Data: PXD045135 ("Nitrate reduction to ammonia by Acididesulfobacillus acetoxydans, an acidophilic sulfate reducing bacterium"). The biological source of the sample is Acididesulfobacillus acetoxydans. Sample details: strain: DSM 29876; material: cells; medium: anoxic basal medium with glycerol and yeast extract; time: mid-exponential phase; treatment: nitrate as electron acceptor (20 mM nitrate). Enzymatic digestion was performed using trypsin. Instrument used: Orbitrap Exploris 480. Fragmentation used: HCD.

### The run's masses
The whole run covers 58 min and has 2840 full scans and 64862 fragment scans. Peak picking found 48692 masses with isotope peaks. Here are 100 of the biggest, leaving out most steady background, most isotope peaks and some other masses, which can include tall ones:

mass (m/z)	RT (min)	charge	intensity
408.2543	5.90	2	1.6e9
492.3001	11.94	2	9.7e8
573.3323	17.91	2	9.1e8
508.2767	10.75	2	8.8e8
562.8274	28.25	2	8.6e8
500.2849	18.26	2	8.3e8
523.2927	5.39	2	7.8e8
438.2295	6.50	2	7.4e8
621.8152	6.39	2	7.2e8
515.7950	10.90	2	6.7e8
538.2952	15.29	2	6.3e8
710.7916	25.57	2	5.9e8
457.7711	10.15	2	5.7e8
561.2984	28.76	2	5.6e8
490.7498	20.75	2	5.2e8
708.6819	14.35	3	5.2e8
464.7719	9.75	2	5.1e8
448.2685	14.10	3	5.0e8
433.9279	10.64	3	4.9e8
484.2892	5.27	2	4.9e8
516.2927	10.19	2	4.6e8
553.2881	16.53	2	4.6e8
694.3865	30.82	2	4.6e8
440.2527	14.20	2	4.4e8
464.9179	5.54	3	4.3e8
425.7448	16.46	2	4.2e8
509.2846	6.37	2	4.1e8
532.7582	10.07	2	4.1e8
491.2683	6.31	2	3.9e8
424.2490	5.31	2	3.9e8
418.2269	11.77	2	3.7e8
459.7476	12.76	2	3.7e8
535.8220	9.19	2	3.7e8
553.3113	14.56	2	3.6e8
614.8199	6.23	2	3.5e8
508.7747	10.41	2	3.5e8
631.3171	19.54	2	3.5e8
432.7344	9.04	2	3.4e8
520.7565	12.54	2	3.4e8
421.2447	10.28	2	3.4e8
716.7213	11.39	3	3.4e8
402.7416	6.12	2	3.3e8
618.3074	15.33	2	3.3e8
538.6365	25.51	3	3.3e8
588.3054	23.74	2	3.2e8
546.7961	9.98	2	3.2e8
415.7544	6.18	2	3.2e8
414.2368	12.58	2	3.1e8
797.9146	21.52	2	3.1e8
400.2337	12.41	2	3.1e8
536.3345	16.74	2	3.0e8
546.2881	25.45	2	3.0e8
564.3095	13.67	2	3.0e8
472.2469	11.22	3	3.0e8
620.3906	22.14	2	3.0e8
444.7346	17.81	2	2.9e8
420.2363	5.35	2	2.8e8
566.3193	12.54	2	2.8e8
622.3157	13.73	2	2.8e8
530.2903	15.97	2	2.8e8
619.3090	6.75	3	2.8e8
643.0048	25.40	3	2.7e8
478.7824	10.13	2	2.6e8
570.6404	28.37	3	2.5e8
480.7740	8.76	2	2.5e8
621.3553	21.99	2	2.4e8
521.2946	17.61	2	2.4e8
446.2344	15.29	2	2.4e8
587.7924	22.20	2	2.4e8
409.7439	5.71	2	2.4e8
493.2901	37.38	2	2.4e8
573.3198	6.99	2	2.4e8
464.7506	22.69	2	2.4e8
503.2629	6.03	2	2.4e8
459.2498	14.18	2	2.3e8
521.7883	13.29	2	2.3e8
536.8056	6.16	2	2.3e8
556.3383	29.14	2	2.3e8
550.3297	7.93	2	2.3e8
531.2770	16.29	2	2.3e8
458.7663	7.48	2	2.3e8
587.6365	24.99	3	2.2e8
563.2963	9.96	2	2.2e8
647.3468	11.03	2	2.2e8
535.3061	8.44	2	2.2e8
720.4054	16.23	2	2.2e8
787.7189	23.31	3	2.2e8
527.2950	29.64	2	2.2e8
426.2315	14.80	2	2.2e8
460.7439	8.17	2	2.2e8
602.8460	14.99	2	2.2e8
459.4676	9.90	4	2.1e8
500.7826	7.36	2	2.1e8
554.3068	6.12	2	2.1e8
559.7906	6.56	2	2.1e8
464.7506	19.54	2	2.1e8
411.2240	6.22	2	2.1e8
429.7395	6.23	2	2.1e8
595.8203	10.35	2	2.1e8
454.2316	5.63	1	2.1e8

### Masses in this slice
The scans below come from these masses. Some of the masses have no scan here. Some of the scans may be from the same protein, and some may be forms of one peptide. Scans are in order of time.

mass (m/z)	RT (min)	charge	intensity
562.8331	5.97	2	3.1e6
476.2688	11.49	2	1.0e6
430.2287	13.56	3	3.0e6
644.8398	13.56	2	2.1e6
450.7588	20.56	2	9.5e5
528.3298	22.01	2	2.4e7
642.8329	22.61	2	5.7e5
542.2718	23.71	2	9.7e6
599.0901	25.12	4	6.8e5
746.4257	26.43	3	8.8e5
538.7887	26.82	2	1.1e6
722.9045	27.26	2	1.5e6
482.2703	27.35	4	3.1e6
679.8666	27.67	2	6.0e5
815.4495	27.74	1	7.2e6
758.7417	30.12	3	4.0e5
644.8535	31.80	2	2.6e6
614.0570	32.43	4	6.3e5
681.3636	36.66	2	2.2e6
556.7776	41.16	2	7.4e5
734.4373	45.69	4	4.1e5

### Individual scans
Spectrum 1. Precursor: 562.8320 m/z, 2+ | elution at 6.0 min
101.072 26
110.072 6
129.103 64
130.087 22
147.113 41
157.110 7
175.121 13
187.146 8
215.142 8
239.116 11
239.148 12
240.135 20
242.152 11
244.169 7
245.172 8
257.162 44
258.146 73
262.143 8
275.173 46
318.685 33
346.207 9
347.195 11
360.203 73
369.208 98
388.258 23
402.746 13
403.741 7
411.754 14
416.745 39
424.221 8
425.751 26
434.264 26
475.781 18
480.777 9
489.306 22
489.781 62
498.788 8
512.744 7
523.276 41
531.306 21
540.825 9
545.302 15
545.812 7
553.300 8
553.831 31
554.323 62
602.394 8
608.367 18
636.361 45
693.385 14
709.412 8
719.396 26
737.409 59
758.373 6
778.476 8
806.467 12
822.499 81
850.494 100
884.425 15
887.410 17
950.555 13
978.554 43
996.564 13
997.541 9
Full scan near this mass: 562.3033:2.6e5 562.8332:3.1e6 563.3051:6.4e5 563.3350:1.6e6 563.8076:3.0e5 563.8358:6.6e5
Fragment ions: immonium Q 101.072, immonium H 110.072, y1-18 129.103, y1-17 130.087, y1 147.113, int(LT-28) 187.146, int(LT) 215.142, int(TH) 239.116, int(IQ) 242.152, y2-18 257.162, y2-17 258.146, b4(2+) 262.143, y2 275.173, b5(2+) 318.685, b6-18(2+) 360.203, b6(2+) 369.208, y3 388.258, b7-18(2+) 416.745, b7(2+) 425.751, y8-18(2+) 475.781, b8-18(2+) 480.777, y4 489.306, b8(2+) 489.781, b4 523.276, prec-18(2+) 553.831, prec-17(2+) 554.323, y5 602.394, a5 608.367, b5 636.361, a6 709.412, b6-18 719.396, b6 737.409, a7 822.499, b7 850.494, y8-18 950.555, b8 978.554
Sequence: RQTHLTIQK (very strong, 99%)
From: Leucine--tRNA ligase (leuS, A0A8S0VVF4)

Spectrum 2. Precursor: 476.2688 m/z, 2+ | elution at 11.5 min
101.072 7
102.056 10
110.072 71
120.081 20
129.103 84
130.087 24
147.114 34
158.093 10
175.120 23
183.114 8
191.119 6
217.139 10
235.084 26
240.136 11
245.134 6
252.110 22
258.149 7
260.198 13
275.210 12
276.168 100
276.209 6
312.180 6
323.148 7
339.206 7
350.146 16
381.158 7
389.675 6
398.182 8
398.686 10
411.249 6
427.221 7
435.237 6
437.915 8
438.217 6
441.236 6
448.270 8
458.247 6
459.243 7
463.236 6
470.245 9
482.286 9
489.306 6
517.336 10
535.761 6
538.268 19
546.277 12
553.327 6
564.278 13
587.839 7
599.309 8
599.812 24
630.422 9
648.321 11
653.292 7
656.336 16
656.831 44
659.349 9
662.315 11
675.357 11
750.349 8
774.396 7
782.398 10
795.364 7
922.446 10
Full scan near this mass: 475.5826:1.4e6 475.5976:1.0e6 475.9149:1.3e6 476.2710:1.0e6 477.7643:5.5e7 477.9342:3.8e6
Against scan 1, the neutral mass is about 173.13 Da lighter. The peaks in common include that scan's y1 and y4. Shifted by that mass: that scan's b4 to 350.146 (b3 here), b5 to 463.236 (b4 here), b6 to 564.278 (b5 here).
Fragment ions: immonium Q 101.072, immonium H 110.072, y1-18 129.103, y1-17 130.087, y1 147.114, y2-17 258.149, b3 350.146, a4 435.237, b4 463.236, y4 489.306, b5-18 546.277, b5 564.278, b6-18 659.349
Sequence: [Gln->pyro-Glu]-QTHLTIQK (very strong, 98%)
From: Leucine--tRNA ligase (leuS, A0A8S0VVF4)

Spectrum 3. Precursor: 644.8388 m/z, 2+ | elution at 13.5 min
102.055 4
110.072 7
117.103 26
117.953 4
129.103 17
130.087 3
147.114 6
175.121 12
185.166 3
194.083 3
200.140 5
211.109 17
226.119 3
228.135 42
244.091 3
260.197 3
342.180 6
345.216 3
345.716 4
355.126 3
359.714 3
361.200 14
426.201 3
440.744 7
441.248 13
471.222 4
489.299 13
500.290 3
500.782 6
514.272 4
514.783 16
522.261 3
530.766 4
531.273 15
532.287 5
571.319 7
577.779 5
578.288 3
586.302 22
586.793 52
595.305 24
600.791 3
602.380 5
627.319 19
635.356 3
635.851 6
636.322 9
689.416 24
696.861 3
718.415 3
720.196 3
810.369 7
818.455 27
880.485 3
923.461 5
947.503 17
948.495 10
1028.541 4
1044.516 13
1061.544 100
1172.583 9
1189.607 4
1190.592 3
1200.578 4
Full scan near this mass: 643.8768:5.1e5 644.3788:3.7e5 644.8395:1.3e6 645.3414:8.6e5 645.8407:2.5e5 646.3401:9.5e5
Fragment ions: immonium E 102.055, y1 175.121, a2 200.140, b2-17 211.109, b2 228.135, b3 342.180, y5(2+) 345.216, y2 361.200, b4 471.222, y3 489.299, y8(2+) 531.273, y9-18(2+) 586.302, y9-17(2+) 586.793, y9(2+) 595.305, y4 602.380, prec-17(2+) 636.322, y5 689.416, y6 818.455, y7 947.503, y8-17 1044.516, y8 1061.544, y9-17 1172.583, y9 1189.607
Sequence: VQNEESLKWR (very strong, 99%)
From: tRNA-2-methylthio-N(6)-dimethylallyladenosine synthase (miaB, A0A8S0X5U3)

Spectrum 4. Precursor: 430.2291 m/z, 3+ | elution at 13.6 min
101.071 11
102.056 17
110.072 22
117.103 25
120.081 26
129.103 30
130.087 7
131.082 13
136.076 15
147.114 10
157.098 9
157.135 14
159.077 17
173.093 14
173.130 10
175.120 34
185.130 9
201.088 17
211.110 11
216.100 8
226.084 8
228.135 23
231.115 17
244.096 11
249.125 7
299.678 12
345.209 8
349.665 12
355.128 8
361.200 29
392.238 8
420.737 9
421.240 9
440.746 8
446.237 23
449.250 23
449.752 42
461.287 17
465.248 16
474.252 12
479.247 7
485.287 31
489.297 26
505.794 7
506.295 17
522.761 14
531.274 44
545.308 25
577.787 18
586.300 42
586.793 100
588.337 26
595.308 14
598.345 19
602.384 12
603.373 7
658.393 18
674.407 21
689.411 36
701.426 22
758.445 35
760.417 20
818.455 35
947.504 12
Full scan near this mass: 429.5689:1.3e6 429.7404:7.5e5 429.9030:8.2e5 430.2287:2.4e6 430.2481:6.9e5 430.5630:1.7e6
Same neutral mass as scan 3, at another charge and at about the same time. Shared peaks include that scan's y3, y4, y5, y5(2+), y6, y7, y8(2+) and y9(2+).
Fragment ions: immonium Q 101.071, immonium E 102.056, y1 175.120, b2-17 211.110, b2 228.135, y5(2+) 345.209, y2 361.200, y7-18(2+) 465.248, y7(2+) 474.252, y3 489.297, y8-17(2+) 522.761, y8(2+) 531.274, y9-18(2+) 586.300, y9-17(2+) 586.793, y9(2+) 595.308, y4 602.384, y5 689.411, y6 818.455, y7 947.504
Sequence: VQNEESLKWR (very strong, 99%)
From: tRNA-2-methylthio-N(6)-dimethylallyladenosine synthase (miaB, A0A8S0X5U3)

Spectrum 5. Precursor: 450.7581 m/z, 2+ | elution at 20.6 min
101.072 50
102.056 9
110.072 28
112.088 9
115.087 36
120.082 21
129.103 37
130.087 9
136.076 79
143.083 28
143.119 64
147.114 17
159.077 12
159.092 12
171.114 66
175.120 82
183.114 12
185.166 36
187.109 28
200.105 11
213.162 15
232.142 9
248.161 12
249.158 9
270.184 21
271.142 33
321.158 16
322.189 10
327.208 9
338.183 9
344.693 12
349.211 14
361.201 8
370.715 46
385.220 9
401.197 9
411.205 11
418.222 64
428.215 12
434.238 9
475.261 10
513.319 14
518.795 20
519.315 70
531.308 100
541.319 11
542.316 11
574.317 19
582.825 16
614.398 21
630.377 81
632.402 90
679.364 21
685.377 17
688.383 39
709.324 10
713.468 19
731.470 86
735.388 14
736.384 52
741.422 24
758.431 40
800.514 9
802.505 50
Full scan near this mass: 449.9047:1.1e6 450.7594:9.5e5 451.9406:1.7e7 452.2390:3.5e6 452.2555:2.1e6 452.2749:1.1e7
Fragment ions: immonium Q 101.072, immonium R-17 112.088, a2 115.087, b2 143.083, immonium W 159.092, y1 175.120, int(VLG) 270.184, b3 271.142, y2 361.201, y3-17 401.197, y3 418.222, y4 531.308, y5 630.377, y6 758.431
Sequence: AAQVLGWR (very strong, 99%)
From: HAD super (Sub IA) hydrolase, TIGR02254 (DEACI_1398, A0A8S0X4T5)

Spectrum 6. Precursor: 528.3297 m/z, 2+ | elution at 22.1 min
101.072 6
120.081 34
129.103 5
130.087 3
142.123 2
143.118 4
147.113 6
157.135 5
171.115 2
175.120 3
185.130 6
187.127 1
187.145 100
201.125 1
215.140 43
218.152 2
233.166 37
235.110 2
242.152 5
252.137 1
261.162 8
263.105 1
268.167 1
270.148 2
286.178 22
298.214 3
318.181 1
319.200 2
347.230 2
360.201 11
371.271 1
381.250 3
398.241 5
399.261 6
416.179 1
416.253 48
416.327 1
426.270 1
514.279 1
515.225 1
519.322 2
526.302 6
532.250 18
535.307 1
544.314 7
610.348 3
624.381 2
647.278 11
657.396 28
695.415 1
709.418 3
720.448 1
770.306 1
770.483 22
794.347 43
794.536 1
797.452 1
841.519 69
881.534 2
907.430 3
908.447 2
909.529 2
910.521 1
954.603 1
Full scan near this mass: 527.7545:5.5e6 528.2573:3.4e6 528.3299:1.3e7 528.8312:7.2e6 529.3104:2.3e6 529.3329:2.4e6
Fragment ions: immonium Q 101.072, y1-18 129.103, y1-17 130.087, y1 147.113, int(LA-28) 157.135, int(LA) 185.130, a2 187.145, y2-17 201.125, b2 215.140, y2 218.152, int(LQ) 242.152, int(PTA-18) 252.137, b3-18 268.167, int(PTA) 270.148, b3 286.178, int(LAL) 298.214, y3 319.200, b4-18 381.250, y4-18 398.241, b4 399.261, y4 416.253, int(ALLQ) 426.270, prec-18(2+) 519.322, y5-18 526.302, y5 544.314, y6 657.396, y7 770.483, y8 841.519, y9 954.603
Sequence: TLALLQPTAK (very strong, 99%)
From: DUF5320 domain-containing protein (DEACI_1465, A0A8S0WNX9)
Probably co-isolated: FIFDGDGQR (2+, m/z 527.75): y1 175.120, b2 261.162, y3 360.201, y5 532.250, y6 647.278, y7 794.347, y8 907.430

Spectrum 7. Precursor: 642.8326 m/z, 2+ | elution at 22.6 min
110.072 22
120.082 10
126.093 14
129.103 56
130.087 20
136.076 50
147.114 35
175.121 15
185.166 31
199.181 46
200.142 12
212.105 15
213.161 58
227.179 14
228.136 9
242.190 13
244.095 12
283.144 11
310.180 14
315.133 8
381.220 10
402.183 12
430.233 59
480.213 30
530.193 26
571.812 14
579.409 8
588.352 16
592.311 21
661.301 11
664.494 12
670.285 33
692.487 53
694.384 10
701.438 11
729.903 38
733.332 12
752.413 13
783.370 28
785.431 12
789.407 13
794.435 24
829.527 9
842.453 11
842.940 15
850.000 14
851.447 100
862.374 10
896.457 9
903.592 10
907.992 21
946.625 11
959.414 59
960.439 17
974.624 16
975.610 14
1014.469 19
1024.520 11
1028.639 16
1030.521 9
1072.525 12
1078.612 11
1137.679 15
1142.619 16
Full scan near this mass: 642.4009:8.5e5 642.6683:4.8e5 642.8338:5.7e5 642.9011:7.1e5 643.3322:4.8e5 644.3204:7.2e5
Fragment ions: y1-18 129.103, y1-17 130.087, y1 147.114, a2 185.166, b2 213.161, y4 430.233, y9(2+) 480.213, int(PEGMD) 530.193, y8 862.374, y9 959.414
Sequence: VILPEGMDPGEK (very strong, 99%)
From: Leucine--tRNA ligase (leuS, A0A8S0VVF4)
Probably co-isolated: RVLPILPNAYK (2+, m/z 642.40): y2 310.180, y5 592.311, b6 692.487, b9 974.624, b10 1137.679

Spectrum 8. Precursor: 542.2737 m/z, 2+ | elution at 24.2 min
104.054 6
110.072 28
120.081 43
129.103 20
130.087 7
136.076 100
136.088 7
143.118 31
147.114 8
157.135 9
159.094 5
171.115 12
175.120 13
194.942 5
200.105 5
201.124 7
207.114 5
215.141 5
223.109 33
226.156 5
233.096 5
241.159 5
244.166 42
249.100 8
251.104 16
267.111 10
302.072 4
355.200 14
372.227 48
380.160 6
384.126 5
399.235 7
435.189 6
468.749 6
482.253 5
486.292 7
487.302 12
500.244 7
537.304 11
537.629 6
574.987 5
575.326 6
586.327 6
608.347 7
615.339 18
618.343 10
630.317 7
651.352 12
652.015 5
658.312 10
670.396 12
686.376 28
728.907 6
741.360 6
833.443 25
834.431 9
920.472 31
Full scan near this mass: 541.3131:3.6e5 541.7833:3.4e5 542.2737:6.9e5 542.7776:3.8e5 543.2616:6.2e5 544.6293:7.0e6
Fragment ions: immonium F 120.081, y1-18 129.103, y1-17 130.087, immonium Y 136.076, y1 147.114, a2 223.109, y2-18 226.156, b2-18 233.096, y2 244.166, b2 251.104, y3-18 355.200, b3-18 380.160, int(SFAE) 435.189, y4 486.292, y5 615.339, y6 686.376, y7 833.443, y8 920.472
Sequence: YSFAEIEPK (very strong, 99%)
From: Leucine--tRNA ligase (leuS, A0A8S0VVF4)

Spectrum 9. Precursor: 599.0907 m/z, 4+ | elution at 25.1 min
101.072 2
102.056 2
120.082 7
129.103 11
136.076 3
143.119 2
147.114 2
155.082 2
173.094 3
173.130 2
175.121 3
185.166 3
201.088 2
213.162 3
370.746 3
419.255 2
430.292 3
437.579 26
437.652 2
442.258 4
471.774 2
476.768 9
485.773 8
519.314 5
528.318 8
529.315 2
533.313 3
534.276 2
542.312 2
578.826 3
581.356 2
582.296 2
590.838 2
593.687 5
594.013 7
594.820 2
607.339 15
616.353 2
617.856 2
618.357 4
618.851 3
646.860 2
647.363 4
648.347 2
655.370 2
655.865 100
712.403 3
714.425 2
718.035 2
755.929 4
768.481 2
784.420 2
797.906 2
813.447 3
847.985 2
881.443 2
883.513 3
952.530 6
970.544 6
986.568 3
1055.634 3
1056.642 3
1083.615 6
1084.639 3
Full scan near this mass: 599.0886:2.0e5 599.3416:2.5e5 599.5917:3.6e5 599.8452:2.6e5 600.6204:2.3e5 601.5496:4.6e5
Fragment ions: immonium E 102.056, int(PG) 155.082, int(EA-28) 173.094, y1 175.121, int(EA) 201.088, y3 430.292, y13(3+) 437.579, b8(2+) 442.258, b9-18(2+) 476.768, b9(2+) 485.773, b10-18(2+) 533.313, b10(2+) 542.312, y11(2+) 578.826, b11(2+) 590.838, prec-17(4+) 594.820, y12(2+) 607.339, y5 616.353, y13-18(2+) 646.860, y13-17(2+) 647.363, b20(3+) 655.370, y13(2+) 655.865, y14(2+) 712.403, y15(2+) 755.929, b7 768.481, y16(2+) 813.447, b8 883.513, b9-18 952.530, b9 970.544, a10 1055.634, a10 13C 1056.642, b10 1083.615
Sequence: RLKEAGLDSIPGGGAEILADRVR (strong, 90%)
From: Cyclic dehypoxanthine futalosine synthase (mqnC, A0A8S0VXA0)

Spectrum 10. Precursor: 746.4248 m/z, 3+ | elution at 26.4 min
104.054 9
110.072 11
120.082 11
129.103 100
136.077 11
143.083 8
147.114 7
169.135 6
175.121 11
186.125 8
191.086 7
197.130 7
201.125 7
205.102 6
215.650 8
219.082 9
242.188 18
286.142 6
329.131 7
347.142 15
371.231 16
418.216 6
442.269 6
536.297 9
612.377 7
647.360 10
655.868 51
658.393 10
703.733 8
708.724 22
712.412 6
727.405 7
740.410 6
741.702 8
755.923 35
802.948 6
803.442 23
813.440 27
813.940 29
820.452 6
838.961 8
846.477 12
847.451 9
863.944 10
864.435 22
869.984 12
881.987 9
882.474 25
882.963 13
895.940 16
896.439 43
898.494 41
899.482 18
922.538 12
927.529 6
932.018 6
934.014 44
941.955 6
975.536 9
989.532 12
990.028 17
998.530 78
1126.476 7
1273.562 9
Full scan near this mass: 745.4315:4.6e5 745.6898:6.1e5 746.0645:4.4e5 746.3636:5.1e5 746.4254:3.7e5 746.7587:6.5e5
Against scan 9, the neutral mass is about 156.08 Da lighter. Shared peaks include that scan's y1, y13(2+), y14(2+), y15(2+) and y16(2+). Moved by the same mass: scan 9's b10 to 927.529 (b9 here).
Fragment ions: y1 175.121, int(SI) 201.125, y3(2+) 215.650, b2 242.188, int(GLD) 286.142, b3 371.231, b4 442.269, b6 612.377, y13-17(2+) 647.360, y13(2+) 655.868, y21(3+) 708.724, y14(2+) 712.412, b7 727.405, prec-18(3+) 740.410, y15(2+) 755.923, y16(2+) 813.440, y16(2+) 13C 813.940, y17(2+) 869.984, y18(2+) 898.494, b9 927.529, y19(2+) 934.014, y20-18(2+) 989.532, y20-17(2+) 990.028, y20(2+) 998.530
Sequence: LKEAGLDSIPGGGAEILADRVR (strong, 90%)
From: Cyclic dehypoxanthine futalosine synthase (mqnC, A0A8S0VXA0)

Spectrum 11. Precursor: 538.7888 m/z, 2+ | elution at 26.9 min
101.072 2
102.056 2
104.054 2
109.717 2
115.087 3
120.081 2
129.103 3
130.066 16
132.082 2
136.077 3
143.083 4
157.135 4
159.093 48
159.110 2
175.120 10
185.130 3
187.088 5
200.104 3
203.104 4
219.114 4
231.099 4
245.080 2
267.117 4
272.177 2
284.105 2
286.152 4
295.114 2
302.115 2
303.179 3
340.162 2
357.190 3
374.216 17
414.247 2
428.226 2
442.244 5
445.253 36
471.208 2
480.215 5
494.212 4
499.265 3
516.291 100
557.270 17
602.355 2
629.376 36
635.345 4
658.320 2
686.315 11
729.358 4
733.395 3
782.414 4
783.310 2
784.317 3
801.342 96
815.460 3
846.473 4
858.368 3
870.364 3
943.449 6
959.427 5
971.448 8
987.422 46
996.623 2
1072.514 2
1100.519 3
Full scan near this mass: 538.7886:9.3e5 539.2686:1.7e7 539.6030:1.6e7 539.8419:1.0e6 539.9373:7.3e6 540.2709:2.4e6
Fragment ions: immonium E 102.056, immonium M 104.054, y1-18 129.103, a2 203.104, b2 231.099, y5 602.355, y6 733.395, y7 846.473
Sequence: TELMDLNLK (weak, 60%) / other (weak, 40%)
From: PTS system mannose-specific EIIBCA component (DEACI_0753, A0A8S0VVT5), if the peptide is right
Probably co-isolated: RDGLDEDWLAAAQR (3+, m/z 539.27): y1 175.120, y2 303.179, y3 374.216, b4 442.244, y4 445.253, y5 516.291, b5 557.270, y6 629.376, b6 686.315, b7 801.342, b8 987.422

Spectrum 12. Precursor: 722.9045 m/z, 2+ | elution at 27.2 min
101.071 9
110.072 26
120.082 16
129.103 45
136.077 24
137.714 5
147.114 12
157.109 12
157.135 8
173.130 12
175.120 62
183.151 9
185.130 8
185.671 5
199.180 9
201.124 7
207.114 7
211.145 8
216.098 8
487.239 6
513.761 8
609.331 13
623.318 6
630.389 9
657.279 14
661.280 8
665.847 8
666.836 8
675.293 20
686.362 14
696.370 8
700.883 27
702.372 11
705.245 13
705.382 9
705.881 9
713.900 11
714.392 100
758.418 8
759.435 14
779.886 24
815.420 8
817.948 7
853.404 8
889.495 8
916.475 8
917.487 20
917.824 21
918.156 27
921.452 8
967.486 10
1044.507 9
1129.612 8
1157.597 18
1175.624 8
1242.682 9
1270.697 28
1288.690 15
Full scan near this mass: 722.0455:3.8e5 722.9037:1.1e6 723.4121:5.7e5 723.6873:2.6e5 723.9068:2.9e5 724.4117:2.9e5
Fragment ions: y1-18 157.109, y1 175.120, b8(2+) 487.239, b9-18(2+) 513.761, y6 630.389, b5 686.362, prec-18(2+) 713.900, prec-17(2+) 714.392, y7 759.435, b6 815.420, b9 1044.507, b10 1157.597, y10 1175.624, a11 1242.682, b11 1270.697, y11 1288.690
Sequence: RLTWEEGTALLR (very strong, 99%)
From: Cyclic dehypoxanthine futalosine synthase (mqnC, A0A8S0VXA0)

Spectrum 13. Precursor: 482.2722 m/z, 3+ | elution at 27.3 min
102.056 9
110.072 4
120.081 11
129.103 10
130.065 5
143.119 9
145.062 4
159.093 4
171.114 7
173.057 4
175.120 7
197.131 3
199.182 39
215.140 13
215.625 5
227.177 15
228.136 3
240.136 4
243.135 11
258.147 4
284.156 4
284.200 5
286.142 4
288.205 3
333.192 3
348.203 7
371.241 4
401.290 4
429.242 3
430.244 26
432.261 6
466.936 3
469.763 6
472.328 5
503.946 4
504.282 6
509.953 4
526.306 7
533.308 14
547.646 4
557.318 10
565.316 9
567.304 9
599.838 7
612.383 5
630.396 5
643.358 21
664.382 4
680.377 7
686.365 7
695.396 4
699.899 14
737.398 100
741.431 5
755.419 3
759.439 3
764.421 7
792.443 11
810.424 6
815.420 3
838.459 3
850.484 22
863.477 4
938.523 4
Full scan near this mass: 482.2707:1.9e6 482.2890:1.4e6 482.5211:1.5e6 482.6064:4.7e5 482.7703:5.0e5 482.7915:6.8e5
Same neutral mass as scan 12, at another charge and at about the same time. The peaks in common include scan 12's b5, b6, y1, y6 and y7.
Fragment ions: immonium E 102.056, immonium W 159.093, y1 175.120, y2 288.205, b3 371.241, y3 401.290, y4 472.328, b4 557.318, y6-18 612.383, y6 630.396, b5 686.365, y7-18 741.431, y7 759.439, b6 815.420
Sequence: RLTWEEGTALLR (strong, 90%)
From: Cyclic dehypoxanthine futalosine synthase (mqnC, A0A8S0VXA0)
Probably co-isolated: ILGFTGSLR (2+, m/z 482.29): b2 227.177, b3 284.200, y4 432.261, y5 533.308, y6 680.377, y7 737.398, y8 850.484

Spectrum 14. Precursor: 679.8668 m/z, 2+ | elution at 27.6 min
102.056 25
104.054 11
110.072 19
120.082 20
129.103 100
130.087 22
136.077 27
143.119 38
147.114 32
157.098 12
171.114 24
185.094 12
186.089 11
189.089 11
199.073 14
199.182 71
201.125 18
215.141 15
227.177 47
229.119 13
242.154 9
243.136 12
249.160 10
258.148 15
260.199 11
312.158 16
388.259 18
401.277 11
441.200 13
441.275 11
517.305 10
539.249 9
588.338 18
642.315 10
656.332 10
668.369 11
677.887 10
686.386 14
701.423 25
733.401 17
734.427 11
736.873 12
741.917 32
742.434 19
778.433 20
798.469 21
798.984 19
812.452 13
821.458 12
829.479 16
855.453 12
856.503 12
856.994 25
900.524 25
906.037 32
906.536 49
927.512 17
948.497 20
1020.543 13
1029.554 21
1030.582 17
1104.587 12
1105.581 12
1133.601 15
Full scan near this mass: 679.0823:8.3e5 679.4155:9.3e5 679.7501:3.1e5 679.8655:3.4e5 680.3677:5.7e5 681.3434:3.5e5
Fragment ions: a1 102.056, y1-18 129.103, y1-17 130.087, y1 147.114, a2 189.089, b2-18 199.073, y2-17 258.148, b3-18 312.158, y3 388.259, b4-18 441.200, y4 517.305, y5 588.338, y6 701.423, y7-17 812.452, y7 829.479, y8 900.524, y9 1029.554
Sequence: ESLEAQLAEIQK (very strong, 99%)
From: DUF5320 domain-containing protein (DEACI_1465, A0A8S0WNX9)

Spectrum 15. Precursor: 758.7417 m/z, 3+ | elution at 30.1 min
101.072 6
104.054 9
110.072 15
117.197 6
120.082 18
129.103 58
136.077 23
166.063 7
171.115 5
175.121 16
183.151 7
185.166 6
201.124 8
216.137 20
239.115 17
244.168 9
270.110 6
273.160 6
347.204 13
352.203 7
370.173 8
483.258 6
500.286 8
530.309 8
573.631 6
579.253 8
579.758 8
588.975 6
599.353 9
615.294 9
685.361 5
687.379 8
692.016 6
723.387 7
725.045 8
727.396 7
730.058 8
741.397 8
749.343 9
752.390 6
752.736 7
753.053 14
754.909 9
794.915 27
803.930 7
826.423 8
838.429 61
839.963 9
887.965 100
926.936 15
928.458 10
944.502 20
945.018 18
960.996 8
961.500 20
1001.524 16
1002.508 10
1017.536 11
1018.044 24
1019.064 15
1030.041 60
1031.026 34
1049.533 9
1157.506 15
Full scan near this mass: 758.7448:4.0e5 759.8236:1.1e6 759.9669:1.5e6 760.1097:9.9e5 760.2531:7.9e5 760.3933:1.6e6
Fragment ions: immonium F 120.082, y1 175.121, b2 216.137, b3 273.160, y3 347.204, b4-17 370.173, b5-17 483.258, b5 500.286, b6 599.353, prec-18(3+) 752.736, prec-17(3+) 753.053, y14(2+) 794.915, y15(2+) 838.429, y16(2+) 887.965, y17(2+) 944.502, y18(2+) 1001.524, y19(2+) 1030.041
Sequence: SKGNIVSPEEIINRFGADTAR (strong, 90%)
From: Leucine--tRNA ligase (leuS, A0A8S0VVF4)

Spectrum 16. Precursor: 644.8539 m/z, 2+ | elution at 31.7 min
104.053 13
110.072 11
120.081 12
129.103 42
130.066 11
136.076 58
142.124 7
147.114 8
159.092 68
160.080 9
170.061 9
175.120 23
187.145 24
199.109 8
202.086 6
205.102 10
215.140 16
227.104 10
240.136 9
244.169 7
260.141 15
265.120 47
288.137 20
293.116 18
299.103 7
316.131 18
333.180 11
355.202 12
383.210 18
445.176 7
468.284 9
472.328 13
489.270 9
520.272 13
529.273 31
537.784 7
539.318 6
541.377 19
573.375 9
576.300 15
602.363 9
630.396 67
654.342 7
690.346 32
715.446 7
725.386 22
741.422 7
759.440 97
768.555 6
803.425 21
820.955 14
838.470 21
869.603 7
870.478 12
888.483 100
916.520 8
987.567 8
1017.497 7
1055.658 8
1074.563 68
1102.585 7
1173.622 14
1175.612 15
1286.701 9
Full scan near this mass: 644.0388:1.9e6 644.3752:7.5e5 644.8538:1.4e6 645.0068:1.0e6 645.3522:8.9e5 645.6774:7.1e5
Against scan 12, the neutral mass is about 156.10 Da lighter. Shared peaks include that scan's y1, y6, y7 and y10.
Fragment ions: immonium W 159.092, y1 175.120, a2 187.145, b2 215.140, int(TW-28) 260.141, int(TW) 288.137, int(WE) 316.131, b3-18 383.210, int(WEE) 445.176, y4 472.328, y9-17(2+) 529.273, y9(2+) 537.784, y5 573.375, y6 630.396, y7-18 741.422, y7 759.440, y8-18 870.478, y8 888.483, y9 1074.563, y10 1175.612
Sequence: LTWEEGTALLR (very strong, 99%)
From: Cyclic dehypoxanthine futalosine synthase (mqnC, A0A8S0VXA0)
Probably co-isolated: YEPEKIADALLNSGVADK (3+, m/z 645.01): y1 147.114, b2 293.116, y3 333.180, y5 489.270, y6 576.300, y7 690.346, y8 803.425, y9 916.520, b9 1017.497, y11 1102.585, y12 1173.622, y13 1286.701

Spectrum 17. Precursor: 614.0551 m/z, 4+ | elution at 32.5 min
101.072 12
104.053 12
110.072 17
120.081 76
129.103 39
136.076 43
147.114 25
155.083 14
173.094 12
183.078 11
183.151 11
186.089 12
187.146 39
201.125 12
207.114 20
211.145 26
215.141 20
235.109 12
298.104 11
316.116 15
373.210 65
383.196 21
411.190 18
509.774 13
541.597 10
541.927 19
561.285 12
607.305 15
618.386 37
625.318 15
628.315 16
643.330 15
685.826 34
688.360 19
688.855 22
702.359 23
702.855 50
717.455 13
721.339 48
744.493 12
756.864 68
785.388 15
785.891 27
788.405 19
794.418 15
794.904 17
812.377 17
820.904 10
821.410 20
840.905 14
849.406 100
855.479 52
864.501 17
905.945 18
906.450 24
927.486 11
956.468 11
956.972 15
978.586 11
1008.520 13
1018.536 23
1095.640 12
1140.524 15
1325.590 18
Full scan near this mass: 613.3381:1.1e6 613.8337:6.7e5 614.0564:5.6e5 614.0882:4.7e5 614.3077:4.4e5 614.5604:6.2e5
Fragment ions: immonium Q 101.072, immonium M 104.053, immonium H 110.072, y1-18 129.103, y1 147.114, a2 173.094, b2-18 183.078, b3-18 298.104, b3 316.116, y3 373.210, b4-18 411.190, b6-18 625.318, y10(2+) 628.315, b6 643.330, y11(2+) 685.826, y12(2+) 721.339, y13(2+) 756.864, y14-17(2+) 812.377, y14(2+) 820.904, y15(2+) 849.406, y16(2+) 905.945, y16(2+) 13C 906.450, y17(2+) 956.468, y17(2+) 13C 956.972
Sequence: EADLLTLGQAADTVREEMHPEK (very strong, 99%)
From: Cyclic dehypoxanthine futalosine synthase (mqnC, A0A8S0VXA0)

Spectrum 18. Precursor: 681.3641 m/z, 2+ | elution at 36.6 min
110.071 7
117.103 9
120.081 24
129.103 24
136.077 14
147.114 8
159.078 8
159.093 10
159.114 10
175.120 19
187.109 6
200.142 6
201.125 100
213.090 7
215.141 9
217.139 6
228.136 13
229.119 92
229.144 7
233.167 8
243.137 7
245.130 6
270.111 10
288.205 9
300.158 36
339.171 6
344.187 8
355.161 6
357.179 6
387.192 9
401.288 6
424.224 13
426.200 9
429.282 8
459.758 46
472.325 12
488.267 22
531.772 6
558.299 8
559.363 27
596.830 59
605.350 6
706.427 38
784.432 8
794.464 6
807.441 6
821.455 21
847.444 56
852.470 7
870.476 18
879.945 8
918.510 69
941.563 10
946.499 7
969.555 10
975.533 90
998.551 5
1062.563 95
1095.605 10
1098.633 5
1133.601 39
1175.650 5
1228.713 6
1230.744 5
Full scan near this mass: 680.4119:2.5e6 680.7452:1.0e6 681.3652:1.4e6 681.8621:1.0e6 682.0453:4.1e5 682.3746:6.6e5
Fragment ions: immonium F 120.081, int(AS) 159.078, y1 175.120, a2 201.125, int(PD) 213.090, b2 229.119, int(GPD) 270.111, y2 288.205, b3 300.158, b4 387.192, y3 401.288, b5-18 426.200, y8(2+) 459.758, y4 472.325, y9(2+) 488.267, y11-18(2+) 558.299, y5 559.363, y6 706.427, y7 821.455, y8 918.510, y9 975.533, y10 1062.563, y11 1133.601
Sequence: DLASGPDFSALLR (very strong, 99%)
From: tRNA-2-methylthio-N(6)-dimethylallyladenosine synthase (miaB, A0A8S0X5U3)

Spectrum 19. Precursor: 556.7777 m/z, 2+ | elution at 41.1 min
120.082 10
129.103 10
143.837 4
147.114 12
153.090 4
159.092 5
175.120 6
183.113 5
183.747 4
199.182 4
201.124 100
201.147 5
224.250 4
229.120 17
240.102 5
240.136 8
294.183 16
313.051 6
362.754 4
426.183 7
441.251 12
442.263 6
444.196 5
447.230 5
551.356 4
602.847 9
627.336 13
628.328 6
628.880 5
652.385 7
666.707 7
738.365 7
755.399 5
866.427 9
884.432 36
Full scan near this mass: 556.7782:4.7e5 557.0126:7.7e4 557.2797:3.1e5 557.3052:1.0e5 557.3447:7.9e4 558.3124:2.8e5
Fragment ions: immonium F 120.082, y1-18 129.103, y1 147.114, immonium W 159.092, a2 201.124, b2 229.120, y2 294.183, y3 441.251, y4 627.336, y5-17 738.365, y5 755.399, y6-18 866.427, y6 884.432
Sequence: DLEQWFFK (very strong, 99%)
From: Leucine--tRNA ligase (leuS, A0A8S0VVF4)

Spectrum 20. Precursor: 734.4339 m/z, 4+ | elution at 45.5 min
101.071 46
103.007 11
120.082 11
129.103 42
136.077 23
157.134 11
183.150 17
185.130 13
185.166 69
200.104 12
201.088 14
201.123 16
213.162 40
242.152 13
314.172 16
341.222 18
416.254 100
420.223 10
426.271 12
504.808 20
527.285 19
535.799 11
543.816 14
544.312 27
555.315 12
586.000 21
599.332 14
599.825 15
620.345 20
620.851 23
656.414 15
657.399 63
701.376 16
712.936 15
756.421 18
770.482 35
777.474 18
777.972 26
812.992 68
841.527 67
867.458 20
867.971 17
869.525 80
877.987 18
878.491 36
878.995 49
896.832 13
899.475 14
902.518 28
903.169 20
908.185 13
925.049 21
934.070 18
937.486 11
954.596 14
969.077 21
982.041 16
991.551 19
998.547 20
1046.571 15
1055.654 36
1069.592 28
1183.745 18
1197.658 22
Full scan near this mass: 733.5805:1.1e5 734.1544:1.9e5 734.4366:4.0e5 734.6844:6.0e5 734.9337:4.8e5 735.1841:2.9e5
Against scan 6, the neutral mass is about 1879.06 Da heavier. Recurring here: that scan's y4, y5, y6, y7, y8 and y9.
Fragment ions: immonium Q 101.071, y1-18 129.103, int(LA-28) 157.134, int(LA) 185.130, a2 185.166, int(QA) 200.104, int(EA) 201.088, y2-17 201.123, b2 213.162, int(QL) 242.152, int(LEA) 314.172, b3 341.222, y4 416.254, y5-17 527.285, y5 544.312, b11(2+) 599.332, y12(2+) 656.414, y6 657.399, y13(2+) 712.936, b7 756.421, y7 770.482, y14(2+) 777.474, y14(2+) 13C 777.972, y15(2+) 812.992, y8 841.527, b16-17(2+) 867.971, b8 869.525, y25(3+) 908.185, y17-17(2+) 925.049, y9 954.596, y18(2+) 969.077, b18-18(2+) 982.041, b9 998.547, y10 1055.654, b10 1069.592, y11 1183.745, b11 1197.658
Sequence: LVQAKESLEAQLAEIQKTLALLQPTAK (very strong, 99%)
From: DUF5320 domain-containing protein (DEACI_1465, A0A8S0WNX9)

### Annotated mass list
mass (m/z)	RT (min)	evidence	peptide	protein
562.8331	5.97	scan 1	RQTHLTIQK	leuS
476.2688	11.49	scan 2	[Gln->pyro-Glu]-QTHLTIQK	leuS
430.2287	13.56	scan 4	VQNEESLKWR	miaB
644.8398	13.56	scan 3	VQNEESLKWR	miaB
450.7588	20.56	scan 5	AAQVLGWR	HAD super (Sub IA) hydrolase, TIGR02254 (A0A8S0X4T5)
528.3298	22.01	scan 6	TLALLQPTAK	DUF5320 domain-containing protein (A0A8S0WNX9)
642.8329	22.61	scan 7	VILPEGMDPGEK	leuS
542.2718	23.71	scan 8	YSFAEIEPK	leuS
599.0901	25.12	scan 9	RLKEAGLDSIPGGGAEILADRVR	mqnC
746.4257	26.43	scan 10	LKEAGLDSIPGGGAEILADRVR	mqnC
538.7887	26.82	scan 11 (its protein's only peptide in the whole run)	TELMDLNLK (uncertain)	PTS system mannose-specific EIIBCA component (A0A8S0VVT5), if the peptide is right (rests on one peptide)
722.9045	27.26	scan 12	RLTWEEGTALLR	mqnC
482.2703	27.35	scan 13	RLTWEEGTALLR	mqnC
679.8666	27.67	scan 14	ESLEAQLAEIQK	DUF5320 domain-containing protein (A0A8S0WNX9)
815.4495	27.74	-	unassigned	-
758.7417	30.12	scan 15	SKGNIVSPEEIINRFGADTAR	leuS
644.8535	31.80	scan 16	LTWEEGTALLR	mqnC
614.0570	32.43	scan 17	EADLLTLGQAADTVREEMHPEK	mqnC
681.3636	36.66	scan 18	DLASGPDFSALLR	miaB
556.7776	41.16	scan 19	DLEQWFFK	leuS
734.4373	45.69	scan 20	LVQAKESLEAQLAEIQKTLALLQPTAK	DUF5320 domain-containing protein (A0A8S0WNX9)

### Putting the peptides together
- Scans 1, 2, 7, 8, 15 and 19: 6 peptides of Leucine--tRNA ligase (leuS, A0A8S0VVF4). These scans cover residues 5-13, 187-194, 362-373, 587-607 and 699-707 of its 856 residues.
- Scans 3, 4 and 18: 2 peptides of tRNA-2-methylthio-N(6)-dimethylallyladenosine synthase (miaB, A0A8S0X5U3). These scans cover residues 212-224 and 369-378 of its 441 residues.
- Scans 6, 14 and 20: 3 peptides of DUF5320 domain-containing protein (DEACI_1465, A0A8S0WNX9). These scans cover residues 56-82 of its 93 residues.
- Scans 9, 10, 12, 13, 16 and 17: 5 peptides of Cyclic dehypoxanthine futalosine synthase (mqnC, A0A8S0VXA0). These scans cover residues 17-50 and 162-184 of its 360 residues.